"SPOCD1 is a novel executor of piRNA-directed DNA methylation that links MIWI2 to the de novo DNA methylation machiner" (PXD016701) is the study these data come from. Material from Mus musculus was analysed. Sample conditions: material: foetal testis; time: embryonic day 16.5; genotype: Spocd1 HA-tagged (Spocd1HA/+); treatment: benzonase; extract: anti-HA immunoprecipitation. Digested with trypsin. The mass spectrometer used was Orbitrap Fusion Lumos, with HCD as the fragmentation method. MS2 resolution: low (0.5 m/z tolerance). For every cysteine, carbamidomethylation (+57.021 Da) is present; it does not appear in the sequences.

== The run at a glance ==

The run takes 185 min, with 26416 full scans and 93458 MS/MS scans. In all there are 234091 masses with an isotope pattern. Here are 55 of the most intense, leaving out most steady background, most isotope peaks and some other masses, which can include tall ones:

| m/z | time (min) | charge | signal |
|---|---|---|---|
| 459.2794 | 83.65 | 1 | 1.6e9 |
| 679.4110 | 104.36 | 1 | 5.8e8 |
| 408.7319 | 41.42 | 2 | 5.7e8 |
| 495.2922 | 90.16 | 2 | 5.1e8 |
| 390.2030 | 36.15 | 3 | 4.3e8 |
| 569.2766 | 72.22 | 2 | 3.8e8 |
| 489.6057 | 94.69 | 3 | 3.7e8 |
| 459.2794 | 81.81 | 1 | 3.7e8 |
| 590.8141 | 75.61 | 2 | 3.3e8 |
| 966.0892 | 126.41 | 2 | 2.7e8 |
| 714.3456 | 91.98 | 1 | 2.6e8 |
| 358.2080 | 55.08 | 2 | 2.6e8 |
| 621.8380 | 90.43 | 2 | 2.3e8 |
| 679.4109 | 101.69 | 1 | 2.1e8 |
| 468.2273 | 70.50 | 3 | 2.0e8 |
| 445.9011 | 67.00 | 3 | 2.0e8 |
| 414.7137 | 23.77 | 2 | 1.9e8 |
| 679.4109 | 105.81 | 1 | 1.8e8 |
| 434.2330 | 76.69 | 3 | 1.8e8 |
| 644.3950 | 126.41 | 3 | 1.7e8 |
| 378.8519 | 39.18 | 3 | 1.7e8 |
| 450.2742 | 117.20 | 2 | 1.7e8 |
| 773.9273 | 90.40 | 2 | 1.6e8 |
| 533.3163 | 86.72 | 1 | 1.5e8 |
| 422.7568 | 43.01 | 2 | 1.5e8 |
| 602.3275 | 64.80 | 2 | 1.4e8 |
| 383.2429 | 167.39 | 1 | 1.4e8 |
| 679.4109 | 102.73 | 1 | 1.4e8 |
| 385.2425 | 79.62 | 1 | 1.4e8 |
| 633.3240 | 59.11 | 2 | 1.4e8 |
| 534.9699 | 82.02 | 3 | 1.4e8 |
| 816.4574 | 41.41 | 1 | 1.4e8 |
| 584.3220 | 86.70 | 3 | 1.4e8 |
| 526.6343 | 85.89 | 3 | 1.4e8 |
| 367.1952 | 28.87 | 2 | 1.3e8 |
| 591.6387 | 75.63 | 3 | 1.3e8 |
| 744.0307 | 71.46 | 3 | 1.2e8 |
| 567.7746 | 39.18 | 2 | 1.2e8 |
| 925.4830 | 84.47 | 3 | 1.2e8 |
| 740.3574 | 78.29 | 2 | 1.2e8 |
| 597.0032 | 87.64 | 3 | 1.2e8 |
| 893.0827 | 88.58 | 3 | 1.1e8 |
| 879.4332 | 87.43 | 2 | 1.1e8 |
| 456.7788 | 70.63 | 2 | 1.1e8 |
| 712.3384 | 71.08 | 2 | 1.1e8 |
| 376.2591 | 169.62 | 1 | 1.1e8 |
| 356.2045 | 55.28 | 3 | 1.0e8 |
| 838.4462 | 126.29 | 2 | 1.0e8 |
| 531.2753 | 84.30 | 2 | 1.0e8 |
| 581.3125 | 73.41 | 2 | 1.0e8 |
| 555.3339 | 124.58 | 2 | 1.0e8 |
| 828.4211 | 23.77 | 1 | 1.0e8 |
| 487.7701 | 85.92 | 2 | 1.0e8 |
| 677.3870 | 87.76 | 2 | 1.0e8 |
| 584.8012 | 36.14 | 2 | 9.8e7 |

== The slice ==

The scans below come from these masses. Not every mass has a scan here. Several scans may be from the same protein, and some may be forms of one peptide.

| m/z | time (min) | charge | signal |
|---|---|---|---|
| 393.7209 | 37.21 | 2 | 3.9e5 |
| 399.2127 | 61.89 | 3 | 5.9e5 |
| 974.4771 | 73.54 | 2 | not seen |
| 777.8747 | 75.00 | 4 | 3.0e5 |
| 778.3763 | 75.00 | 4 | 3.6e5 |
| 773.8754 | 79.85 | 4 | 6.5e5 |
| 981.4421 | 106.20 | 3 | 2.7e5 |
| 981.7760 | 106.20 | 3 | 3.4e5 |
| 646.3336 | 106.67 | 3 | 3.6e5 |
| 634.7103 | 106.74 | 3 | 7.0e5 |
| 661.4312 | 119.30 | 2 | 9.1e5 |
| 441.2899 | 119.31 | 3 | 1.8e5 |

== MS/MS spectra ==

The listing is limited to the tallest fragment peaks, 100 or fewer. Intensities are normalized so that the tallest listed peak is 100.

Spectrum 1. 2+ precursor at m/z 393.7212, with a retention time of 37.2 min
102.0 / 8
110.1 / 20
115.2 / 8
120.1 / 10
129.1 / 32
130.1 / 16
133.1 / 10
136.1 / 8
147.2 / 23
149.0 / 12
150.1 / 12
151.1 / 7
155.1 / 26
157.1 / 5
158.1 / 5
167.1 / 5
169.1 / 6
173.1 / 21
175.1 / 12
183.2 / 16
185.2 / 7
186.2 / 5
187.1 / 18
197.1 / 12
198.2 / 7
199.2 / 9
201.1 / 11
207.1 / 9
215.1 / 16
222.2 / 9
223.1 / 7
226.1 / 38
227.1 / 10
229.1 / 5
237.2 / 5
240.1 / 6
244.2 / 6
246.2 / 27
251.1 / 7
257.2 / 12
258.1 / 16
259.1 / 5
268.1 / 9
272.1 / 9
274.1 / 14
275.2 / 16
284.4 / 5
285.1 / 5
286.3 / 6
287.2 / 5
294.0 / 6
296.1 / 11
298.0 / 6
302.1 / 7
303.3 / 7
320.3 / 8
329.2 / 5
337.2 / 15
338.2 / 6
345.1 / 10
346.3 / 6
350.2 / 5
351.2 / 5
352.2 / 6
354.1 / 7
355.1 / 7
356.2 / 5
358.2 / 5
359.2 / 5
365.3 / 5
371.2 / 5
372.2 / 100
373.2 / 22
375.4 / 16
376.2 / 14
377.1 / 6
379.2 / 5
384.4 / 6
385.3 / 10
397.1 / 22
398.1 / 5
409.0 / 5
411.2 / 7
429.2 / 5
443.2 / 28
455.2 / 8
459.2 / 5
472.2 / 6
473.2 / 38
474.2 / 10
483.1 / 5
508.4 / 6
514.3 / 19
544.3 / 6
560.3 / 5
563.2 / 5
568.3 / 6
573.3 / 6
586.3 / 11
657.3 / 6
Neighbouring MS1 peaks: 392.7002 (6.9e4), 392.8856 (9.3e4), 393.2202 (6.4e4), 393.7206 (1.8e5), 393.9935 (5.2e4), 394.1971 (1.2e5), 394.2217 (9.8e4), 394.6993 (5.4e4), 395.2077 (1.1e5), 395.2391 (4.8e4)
Assigned peaks:
mz,ion
147.2,y1
275.2,y2
372.2,y3
473.2,y4
586.3,y5
657.3,y6
201.1,b2
129.1,y1-H2O
257.2,y2-H2O
258.1,y2-NH3
568.3,y5-H2O
183.2,b2-H2O
296.1,b3-H2O
397.1,b4-H2O
102.0,a1
173.1,a2
286.3,a3
373.2,y3 M+1
398.1,b4-H2O M+1
474.2,y4 M+1
Peptide: EALTPQK
Estimated probability: 99%

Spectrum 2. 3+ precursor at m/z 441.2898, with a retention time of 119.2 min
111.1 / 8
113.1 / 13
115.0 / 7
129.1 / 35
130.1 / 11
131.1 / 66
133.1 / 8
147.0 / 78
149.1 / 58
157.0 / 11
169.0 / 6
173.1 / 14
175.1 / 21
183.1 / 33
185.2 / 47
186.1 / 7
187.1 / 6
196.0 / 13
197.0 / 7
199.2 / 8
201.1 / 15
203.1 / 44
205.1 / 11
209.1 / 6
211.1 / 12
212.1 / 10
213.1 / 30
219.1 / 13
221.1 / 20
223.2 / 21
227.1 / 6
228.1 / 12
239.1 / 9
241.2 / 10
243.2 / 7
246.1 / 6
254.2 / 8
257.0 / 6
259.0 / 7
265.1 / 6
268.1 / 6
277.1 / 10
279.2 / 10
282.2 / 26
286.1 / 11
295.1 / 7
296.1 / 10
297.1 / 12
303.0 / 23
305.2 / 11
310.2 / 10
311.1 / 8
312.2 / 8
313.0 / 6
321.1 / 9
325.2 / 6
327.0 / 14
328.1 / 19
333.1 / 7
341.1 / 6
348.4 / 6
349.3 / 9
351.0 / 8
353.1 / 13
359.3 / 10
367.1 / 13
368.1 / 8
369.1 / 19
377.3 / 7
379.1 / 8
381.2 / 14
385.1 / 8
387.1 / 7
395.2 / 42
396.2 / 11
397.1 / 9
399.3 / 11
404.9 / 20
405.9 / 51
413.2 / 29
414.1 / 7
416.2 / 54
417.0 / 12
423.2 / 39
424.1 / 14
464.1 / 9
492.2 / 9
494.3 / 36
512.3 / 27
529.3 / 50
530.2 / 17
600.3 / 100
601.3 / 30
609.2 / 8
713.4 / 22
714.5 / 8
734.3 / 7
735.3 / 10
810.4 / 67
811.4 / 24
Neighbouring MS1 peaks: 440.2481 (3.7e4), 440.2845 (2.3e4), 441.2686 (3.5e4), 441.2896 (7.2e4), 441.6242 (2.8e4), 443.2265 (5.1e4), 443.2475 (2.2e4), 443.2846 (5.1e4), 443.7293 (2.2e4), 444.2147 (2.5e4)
Assigned peaks:
mz,ion
175.1,y1
416.2,y3
529.3,y4
265.1,y4^2
600.3,y5
713.4,y6
810.4,y7
405.9,y7^2
213.1,b2
312.2,b3
413.2,b4
512.3,b5
609.2,b6
305.2,b6^2
157.0,y1-H2O
286.1,y2-NH3
395.2,b4-H2O
185.2,a2
396.2,b4-H2O M+1
414.1,b4 M+1
417.0,y3 M+1
530.2,y4 M+1
601.3,y5 M+1
714.5,y6 M+1
811.4,y7 M+1
Peptide: VLVTVPLAILQR
Estimated probability: 99%

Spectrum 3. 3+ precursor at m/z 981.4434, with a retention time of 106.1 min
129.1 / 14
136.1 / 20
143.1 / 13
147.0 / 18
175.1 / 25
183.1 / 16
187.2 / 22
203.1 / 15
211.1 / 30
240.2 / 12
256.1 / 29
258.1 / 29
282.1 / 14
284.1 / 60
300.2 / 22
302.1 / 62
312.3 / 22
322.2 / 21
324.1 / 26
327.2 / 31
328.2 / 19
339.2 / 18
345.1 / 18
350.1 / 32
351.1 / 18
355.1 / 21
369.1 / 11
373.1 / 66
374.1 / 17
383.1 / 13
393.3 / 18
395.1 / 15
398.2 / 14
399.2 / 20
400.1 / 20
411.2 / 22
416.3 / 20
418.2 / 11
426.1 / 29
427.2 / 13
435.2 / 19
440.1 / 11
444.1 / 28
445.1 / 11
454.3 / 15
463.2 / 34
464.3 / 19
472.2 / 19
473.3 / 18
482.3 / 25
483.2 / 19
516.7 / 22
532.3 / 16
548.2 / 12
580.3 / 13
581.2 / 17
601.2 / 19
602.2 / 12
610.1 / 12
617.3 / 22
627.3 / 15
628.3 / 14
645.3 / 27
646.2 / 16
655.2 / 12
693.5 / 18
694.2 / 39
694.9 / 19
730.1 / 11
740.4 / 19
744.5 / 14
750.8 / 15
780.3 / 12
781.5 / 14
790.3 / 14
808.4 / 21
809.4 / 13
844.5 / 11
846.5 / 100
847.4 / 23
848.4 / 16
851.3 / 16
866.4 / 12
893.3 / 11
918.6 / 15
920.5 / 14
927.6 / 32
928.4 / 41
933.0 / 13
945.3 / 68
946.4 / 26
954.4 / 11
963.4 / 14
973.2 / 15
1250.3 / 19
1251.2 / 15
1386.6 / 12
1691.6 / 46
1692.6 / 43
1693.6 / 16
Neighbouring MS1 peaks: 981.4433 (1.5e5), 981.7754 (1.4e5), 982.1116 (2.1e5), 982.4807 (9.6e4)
Assigned peaks:
mz,ion
175.1,y1
312.3,y2
601.2,y5
945.3,y8
516.7,y9^2
740.4,y13^2
1691.6,y15
846.5,y15^2
927.6,y16^2
1250.3,y22^2
203.1,b2
302.1,b3
373.1,b4
444.1,b5
463.2,b10^2
395.1,y3-H2O
284.1,b3-H2O
355.1,b4-H2O
426.1,b5-H2O
345.1,a4
136.1,Imm-Y
374.1,b4 M+1
445.1,b5 M+1
946.4,y8 M+1
1692.6,y15 M+1
Peptide: DSVAAPLLSAYYPDCVGMSPSCTSTHR
Estimated probability: 99%

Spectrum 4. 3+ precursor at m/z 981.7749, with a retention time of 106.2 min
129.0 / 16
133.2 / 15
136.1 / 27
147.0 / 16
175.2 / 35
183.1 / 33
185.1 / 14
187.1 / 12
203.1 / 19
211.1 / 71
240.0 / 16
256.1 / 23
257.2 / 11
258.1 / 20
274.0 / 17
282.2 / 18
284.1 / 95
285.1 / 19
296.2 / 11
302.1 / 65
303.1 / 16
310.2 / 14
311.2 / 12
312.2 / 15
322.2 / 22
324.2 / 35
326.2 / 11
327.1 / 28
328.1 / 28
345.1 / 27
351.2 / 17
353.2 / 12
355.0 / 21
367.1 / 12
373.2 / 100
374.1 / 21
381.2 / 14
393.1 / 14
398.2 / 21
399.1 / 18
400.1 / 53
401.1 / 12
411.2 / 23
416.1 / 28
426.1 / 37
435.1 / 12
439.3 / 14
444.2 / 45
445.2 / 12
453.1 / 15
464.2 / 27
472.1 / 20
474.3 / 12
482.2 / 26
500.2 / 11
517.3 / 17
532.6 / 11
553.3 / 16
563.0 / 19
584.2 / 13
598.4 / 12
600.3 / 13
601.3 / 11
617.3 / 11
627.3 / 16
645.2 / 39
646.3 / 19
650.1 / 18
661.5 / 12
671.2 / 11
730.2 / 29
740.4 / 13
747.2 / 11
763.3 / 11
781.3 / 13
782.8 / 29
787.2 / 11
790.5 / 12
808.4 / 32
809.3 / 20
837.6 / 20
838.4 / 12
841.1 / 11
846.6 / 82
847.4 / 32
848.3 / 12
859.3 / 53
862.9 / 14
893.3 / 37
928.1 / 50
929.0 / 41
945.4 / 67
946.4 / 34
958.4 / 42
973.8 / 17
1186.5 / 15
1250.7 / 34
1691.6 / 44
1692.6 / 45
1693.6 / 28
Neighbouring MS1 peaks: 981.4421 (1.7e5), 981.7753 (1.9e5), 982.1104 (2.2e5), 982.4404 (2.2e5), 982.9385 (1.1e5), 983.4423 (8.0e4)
Assigned peaks:
mz,ion
175.2,y1
312.2,y2
500.2,y4
601.3,y5
381.2,y6^2
848.3,y7
945.4,y8
740.4,y13^2
1691.6,y15
846.6,y15^2
928.1,y16^2
203.1,b2
302.1,b3
373.2,b4
444.2,b5
482.2,y4-H2O
584.2,y5-NH3
284.1,b3-H2O
355.0,b4-H2O
426.1,b5-H2O
274.0,a3
345.1,a4
416.1,a5
136.1,Imm-Y
374.1,b4 M+1
445.2,b5 M+1
946.4,y8 M+1
1692.6,y15 M+1
Peptide: DSVAAPLLSAYYPDCVGMSPSCTSTHR selected as M+1
Estimated probability: 99%

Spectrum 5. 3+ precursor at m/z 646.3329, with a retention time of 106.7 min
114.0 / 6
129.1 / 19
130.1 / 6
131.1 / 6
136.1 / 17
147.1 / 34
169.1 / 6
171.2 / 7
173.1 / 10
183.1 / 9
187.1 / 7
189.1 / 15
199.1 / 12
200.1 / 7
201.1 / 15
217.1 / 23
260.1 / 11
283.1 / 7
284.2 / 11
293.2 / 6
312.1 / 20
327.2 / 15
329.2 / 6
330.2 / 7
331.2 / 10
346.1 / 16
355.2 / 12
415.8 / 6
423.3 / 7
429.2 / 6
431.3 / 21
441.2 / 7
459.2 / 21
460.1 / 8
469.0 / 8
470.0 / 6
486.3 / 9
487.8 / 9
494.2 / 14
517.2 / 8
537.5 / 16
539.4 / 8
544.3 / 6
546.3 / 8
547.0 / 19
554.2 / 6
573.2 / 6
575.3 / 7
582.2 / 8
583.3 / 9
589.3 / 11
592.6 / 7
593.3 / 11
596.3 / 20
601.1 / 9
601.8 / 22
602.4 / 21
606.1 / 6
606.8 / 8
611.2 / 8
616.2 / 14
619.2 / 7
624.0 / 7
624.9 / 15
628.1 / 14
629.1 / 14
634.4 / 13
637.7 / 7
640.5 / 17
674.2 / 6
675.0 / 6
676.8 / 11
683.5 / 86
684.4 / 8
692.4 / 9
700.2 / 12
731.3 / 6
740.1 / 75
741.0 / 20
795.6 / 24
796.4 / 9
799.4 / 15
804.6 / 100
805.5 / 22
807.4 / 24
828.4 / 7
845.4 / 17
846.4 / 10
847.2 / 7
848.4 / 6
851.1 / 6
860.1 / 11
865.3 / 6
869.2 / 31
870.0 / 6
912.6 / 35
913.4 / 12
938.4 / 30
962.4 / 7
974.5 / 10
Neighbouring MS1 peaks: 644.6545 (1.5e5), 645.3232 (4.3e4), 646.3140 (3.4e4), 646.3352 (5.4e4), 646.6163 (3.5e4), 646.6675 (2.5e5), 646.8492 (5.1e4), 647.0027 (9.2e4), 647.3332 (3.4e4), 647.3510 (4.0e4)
Assigned peaks:
mz,ion
147.1,y1
431.3,y3
546.3,y4
845.4,y7
974.5,y8
487.8,y8^2
537.5,y9^2
601.8,y10^2
683.5,y11^2
740.1,y12^2
804.6,y13^2
869.2,y14^2
912.6,y15^2
114.0,b1
201.1,b2
330.2,b3
459.2,b4
547.0,b9^2
129.1,y1-H2O
183.1,b2-H2O
312.1,b3-H2O
441.2,b4-H2O
554.2,b5-H2O
173.1,a2
640.5,precursor-H2O^3
136.1,Imm-Y
460.1,b4 M+1
Peptide: (+42.01)-ASEELYEVESIVDKRK
Estimated probability: 99%

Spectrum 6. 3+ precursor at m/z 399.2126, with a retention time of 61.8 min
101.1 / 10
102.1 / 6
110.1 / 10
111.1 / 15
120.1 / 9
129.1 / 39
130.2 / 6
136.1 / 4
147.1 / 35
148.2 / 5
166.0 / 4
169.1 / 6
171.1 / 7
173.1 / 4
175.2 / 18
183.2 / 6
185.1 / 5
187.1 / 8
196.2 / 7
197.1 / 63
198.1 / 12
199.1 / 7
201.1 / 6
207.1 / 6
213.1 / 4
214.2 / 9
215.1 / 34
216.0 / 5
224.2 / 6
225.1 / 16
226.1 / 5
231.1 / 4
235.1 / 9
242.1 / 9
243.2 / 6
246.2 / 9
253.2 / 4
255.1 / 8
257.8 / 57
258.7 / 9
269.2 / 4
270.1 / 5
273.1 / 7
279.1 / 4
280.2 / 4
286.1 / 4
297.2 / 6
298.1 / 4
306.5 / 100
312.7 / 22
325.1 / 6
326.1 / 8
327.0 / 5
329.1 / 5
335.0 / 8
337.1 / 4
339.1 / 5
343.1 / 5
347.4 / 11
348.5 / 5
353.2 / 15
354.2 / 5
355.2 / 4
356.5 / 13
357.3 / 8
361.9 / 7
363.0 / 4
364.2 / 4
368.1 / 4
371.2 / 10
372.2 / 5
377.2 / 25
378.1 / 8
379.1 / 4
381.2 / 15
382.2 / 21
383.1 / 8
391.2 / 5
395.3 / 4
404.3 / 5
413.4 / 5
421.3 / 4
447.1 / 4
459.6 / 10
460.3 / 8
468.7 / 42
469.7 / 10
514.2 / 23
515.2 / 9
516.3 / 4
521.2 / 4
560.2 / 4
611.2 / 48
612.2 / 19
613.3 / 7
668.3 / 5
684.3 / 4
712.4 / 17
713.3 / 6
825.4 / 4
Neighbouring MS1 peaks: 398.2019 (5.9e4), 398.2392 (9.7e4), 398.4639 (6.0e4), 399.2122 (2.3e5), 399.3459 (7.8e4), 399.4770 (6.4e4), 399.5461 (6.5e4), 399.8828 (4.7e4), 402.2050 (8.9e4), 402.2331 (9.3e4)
Assigned peaks:
mz,ion
175.2,y1
246.2,y2
377.2,y3
514.2,y4
257.8,y4^2
611.2,y5
306.5,y5^2
712.4,y6
825.4,y7
371.2,b3
225.1,b2-H2O
353.2,b3-H2O
215.1,a2
356.5,y6^2 or y9^3
110.1,Imm-H
378.1,y3 M+1
515.2,y4 M+1
612.2,y5 M+1
713.3,y6 M+1
Peptide: EIQLTPHMAR
Estimated probability: 99%

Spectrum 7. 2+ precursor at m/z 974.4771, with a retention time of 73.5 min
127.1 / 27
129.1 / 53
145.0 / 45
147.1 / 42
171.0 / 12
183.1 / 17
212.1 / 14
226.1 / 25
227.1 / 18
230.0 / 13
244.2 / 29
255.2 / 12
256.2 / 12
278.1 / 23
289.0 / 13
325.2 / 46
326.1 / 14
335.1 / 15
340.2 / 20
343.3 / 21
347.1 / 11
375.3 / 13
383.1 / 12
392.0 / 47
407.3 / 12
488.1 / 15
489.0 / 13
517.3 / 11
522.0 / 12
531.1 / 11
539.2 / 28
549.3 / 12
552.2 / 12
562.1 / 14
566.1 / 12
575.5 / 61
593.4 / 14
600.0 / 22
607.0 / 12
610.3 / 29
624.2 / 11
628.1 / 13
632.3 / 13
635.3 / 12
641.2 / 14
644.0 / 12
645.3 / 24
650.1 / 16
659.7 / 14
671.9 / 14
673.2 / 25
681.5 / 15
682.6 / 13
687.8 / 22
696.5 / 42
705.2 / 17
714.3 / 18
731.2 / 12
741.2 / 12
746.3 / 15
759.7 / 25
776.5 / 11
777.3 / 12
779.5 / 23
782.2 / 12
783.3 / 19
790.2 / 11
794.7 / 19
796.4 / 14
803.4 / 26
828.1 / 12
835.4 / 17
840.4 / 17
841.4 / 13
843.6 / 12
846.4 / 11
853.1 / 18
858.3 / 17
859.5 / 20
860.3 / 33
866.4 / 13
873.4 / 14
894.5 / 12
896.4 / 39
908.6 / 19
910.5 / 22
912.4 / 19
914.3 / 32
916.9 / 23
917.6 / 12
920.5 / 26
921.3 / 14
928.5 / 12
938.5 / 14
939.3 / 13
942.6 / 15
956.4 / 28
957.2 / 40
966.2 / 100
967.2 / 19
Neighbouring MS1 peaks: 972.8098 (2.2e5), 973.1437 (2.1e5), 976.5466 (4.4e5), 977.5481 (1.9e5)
Assigned peaks:
mz,ion
147.1,y1
278.1,y2
392.0,y3
539.2,y4
610.3,y5
860.3,y7
244.2,b2
343.3,b3
517.3,b5
645.3,b6
846.4,b8
129.1,y1-H2O
226.1,b2-H2O
325.2,b3-H2O
Peptide: DKVSSKNSLESYAFNMK
Estimated probability: 99%

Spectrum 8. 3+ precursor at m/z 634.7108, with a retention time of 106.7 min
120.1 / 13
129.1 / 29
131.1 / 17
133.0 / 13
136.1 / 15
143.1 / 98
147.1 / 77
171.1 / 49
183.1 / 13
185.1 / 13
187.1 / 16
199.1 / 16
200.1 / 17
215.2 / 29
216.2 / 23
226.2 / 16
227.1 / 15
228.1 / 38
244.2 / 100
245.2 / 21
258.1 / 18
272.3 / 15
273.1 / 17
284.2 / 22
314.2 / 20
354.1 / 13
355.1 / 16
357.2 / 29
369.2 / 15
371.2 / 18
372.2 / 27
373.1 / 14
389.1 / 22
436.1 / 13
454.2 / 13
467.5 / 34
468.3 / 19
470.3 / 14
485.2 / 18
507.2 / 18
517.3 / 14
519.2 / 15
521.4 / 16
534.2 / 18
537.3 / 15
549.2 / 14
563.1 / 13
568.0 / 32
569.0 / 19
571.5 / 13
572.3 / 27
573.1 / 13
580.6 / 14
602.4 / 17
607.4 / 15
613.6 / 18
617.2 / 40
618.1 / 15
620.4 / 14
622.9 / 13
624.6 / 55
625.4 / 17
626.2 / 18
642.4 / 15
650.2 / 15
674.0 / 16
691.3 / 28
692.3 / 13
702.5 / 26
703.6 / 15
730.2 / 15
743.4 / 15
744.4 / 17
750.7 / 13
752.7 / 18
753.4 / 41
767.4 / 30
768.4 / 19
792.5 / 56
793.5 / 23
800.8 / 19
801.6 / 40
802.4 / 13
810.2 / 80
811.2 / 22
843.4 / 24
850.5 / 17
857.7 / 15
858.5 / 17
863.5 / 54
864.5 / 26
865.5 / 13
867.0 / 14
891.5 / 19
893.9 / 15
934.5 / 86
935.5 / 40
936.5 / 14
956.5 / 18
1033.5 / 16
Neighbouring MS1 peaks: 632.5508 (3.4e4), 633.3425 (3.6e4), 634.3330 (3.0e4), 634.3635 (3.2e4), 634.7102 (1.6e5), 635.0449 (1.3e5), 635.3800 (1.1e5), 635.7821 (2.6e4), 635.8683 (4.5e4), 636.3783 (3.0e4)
Assigned peaks:
mz,ion
147.1,y1
244.2,y2
357.2,y3
470.3,y4
607.4,y5
792.5,y7
863.5,y8
934.5,y9
467.5,y9^2
1033.5,y10
517.3,y10^2
568.0,y11^2
624.6,y12^2
674.0,y13^2
702.5,y14^2
753.4,y15^2
810.2,y16^2
171.1,b2
284.2,b3
129.1,y1-H2O
226.2,y2-H2O
143.1,a2
793.5,y7 M+1
864.5,y8 M+1
935.5,y9 M+1
Peptide: GLINTGVLTVAAGQHLLPK
Estimated probability: 99%

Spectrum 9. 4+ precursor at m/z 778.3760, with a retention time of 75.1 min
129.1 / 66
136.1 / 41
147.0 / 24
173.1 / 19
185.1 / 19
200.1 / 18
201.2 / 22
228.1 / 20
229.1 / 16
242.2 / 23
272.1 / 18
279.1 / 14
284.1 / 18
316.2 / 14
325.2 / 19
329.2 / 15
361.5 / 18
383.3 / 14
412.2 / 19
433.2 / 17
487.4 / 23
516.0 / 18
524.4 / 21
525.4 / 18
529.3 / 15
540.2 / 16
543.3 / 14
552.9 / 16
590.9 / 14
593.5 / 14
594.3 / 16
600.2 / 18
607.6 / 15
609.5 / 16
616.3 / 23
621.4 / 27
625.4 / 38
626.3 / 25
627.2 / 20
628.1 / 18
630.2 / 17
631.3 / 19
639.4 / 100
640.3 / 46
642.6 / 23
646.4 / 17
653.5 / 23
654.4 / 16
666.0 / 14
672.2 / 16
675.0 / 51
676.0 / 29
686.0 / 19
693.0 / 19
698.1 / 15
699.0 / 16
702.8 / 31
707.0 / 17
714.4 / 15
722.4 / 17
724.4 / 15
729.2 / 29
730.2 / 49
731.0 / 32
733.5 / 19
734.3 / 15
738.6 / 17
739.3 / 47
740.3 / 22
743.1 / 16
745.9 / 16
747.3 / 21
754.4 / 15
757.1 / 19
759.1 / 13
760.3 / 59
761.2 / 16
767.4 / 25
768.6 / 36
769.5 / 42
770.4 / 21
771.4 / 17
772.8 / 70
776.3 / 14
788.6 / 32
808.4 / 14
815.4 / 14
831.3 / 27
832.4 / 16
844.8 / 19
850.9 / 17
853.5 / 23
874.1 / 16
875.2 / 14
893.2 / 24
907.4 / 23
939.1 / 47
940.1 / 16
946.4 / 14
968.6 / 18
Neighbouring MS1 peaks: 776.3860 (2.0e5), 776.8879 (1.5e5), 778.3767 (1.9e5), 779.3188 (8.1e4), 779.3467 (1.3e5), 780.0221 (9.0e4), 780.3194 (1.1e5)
Assigned peaks:
mz,ion
147.0,y1
433.2,y4
831.3,y8
946.4,y9
675.0,y13^2
739.3,y14^2
788.6,y15^2
939.1,y18^2
242.2,b2
653.5,b6
853.5,b8
968.6,b9
702.8,b13^2
767.4,b14^2
129.1,y1-H2O
625.4,y12^2 or a6
136.1,Imm-Y
832.4,y8 M+1
Peptide: LKSPVQSIDYTGDEVQVTTTDGM(+15.99)GHSAQK selected as M+2
Estimated probability: 98%

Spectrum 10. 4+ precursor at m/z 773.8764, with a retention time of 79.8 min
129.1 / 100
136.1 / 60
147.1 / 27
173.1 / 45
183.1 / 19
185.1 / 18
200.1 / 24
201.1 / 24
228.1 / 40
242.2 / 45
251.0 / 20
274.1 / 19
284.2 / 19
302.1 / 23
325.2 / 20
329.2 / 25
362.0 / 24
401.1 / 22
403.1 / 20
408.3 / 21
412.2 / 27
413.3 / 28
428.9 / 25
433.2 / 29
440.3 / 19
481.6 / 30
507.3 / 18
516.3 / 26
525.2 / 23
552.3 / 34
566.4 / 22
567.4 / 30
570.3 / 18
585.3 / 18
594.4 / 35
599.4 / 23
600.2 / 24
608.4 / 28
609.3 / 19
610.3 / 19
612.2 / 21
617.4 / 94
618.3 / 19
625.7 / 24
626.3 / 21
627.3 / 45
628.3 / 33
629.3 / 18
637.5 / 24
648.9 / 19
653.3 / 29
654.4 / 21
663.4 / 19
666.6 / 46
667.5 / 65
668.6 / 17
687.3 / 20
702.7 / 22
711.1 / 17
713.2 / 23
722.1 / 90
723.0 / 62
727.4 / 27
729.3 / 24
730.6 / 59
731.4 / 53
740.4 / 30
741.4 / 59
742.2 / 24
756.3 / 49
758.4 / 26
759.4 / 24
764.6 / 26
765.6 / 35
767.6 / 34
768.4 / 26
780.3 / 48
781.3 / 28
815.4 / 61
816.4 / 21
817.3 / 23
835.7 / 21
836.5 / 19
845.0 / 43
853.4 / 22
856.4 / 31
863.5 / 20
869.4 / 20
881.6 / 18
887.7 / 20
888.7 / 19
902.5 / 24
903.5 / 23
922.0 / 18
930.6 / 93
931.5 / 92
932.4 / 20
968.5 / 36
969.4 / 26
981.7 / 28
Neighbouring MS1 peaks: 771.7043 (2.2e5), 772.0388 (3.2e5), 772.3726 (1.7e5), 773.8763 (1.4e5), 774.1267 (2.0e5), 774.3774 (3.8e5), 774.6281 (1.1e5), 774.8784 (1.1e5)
Assigned peaks:
mz,ion
147.1,y1
433.2,y4
570.3,y5
627.3,y6
815.4,y8
780.3,y15^2
845.0,y16^2
902.5,y17^2
981.7,y19^2
242.2,b2
329.2,b3
525.2,b5
653.3,b6
740.4,b7
853.4,b8
968.5,b9
566.4,b10^2
767.6,b14^2
930.6,b17^2
507.3,b5-H2O
408.3,b4-H2O or y8^2
758.4,y7 or b14-H2O^2
136.1,Imm-Y
816.4,y8 M+1
969.4,b9 M+1
Peptide: LKSPVQSIDYTGDEVQVTTTDGMGHSAQK
Estimated probability: 98%

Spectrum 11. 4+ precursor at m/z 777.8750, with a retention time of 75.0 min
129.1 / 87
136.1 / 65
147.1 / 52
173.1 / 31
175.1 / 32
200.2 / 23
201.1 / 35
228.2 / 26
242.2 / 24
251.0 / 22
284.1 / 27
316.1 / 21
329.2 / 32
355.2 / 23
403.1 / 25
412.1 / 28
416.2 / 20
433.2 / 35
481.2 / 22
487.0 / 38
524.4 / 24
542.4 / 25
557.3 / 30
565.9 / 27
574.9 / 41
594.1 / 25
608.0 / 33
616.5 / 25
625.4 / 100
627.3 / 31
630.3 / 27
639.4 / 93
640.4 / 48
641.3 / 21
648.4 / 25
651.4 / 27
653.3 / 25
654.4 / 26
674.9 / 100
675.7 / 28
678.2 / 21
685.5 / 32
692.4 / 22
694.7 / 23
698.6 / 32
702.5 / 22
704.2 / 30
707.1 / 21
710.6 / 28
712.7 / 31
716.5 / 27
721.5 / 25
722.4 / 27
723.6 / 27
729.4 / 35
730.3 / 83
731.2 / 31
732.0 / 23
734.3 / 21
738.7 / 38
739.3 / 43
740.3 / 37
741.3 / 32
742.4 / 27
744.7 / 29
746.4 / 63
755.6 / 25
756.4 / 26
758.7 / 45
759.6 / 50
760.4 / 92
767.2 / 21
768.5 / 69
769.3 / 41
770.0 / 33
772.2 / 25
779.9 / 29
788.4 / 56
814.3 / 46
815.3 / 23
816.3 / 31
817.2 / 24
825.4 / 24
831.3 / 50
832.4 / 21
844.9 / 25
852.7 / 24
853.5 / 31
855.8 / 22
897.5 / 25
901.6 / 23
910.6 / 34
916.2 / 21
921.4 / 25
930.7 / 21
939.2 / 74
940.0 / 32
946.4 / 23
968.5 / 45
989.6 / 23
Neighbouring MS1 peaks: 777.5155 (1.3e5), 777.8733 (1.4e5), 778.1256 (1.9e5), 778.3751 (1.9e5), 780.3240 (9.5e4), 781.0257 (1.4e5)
Against scan 10, the neutral mass is about 15.99 Da heavier. Shared peaks include that scan's b3, b6, b8, b9, b17^2, y1, y4 and y6. Shifted by that mass, divided by the ion's charge: scan 10's y8 to 831.3, y15^2 to 788.4, y17^2 to 910.6, y19^2 to 989.6.
Assigned peaks:
mz,ion
147.1,y1
433.2,y4
627.3,y6
831.3,y8
946.4,y9
524.4,y10^2
739.3,y14^2
788.4,y15^2
910.6,y17^2
939.2,y18^2
989.6,y19^2
242.2,b2
329.2,b3
653.3,b6
853.5,b8
968.5,b9
930.7,b17^2
129.1,y1-H2O
722.4,b7-H2O
416.2,y4-NH3 or y8^2
136.1,Imm-Y
832.4,y8 M+1
Peptide: LKSPVQSIDYTGDEVQVTTTDGM(+15.99)GHSAQK
Estimated probability: 98%

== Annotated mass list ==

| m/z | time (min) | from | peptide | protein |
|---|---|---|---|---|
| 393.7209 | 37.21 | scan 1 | EALTPQK | Kdm1b |
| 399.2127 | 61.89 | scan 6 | EIQLTPHMAR | Kdm1b |
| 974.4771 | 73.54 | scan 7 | DKVSSKNSLESYAFNMK | Hspa8 |
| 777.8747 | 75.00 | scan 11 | LKSPVQSIDYTGDEVQVTTTDGM(+15.99)GHSAQK | Kdm1b |
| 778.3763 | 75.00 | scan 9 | LKSPVQSIDYTGDEVQVTTTDGM(+15.99)GHSAQK selected as M+2 | Kdm1b |
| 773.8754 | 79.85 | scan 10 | LKSPVQSIDYTGDEVQVTTTDGMGHSAQK | Kdm1b |
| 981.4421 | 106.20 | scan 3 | DSVAAPLLSAYYPDCVGMSPSCTSTHR | Kdm1b |
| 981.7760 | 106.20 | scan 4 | DSVAAPLLSAYYPDCVGMSPSCTSTHR selected as M+1 | Kdm1b |
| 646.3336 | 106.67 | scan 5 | (+42.01)-ASEELYEVESIVDKRK | Cdyl |
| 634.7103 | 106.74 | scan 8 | GLINTGVLTVAAGQHLLPK | Kdm1b |
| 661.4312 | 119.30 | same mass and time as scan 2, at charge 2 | VLVTVPLAILQR | Kdm1b |
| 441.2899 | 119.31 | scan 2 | VLVTVPLAILQR | Kdm1b |

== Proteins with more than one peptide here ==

- Scans 1, 2, 3, 4, 6, 8, 9, 10 and 11: 6 peptides of Lysine-specific histone demethylase 1B (Kdm1b, Q8CIG3). These scans cover residues 156-165, 213-239, 330-336, 366-384 and 600-640 of its 826 residues.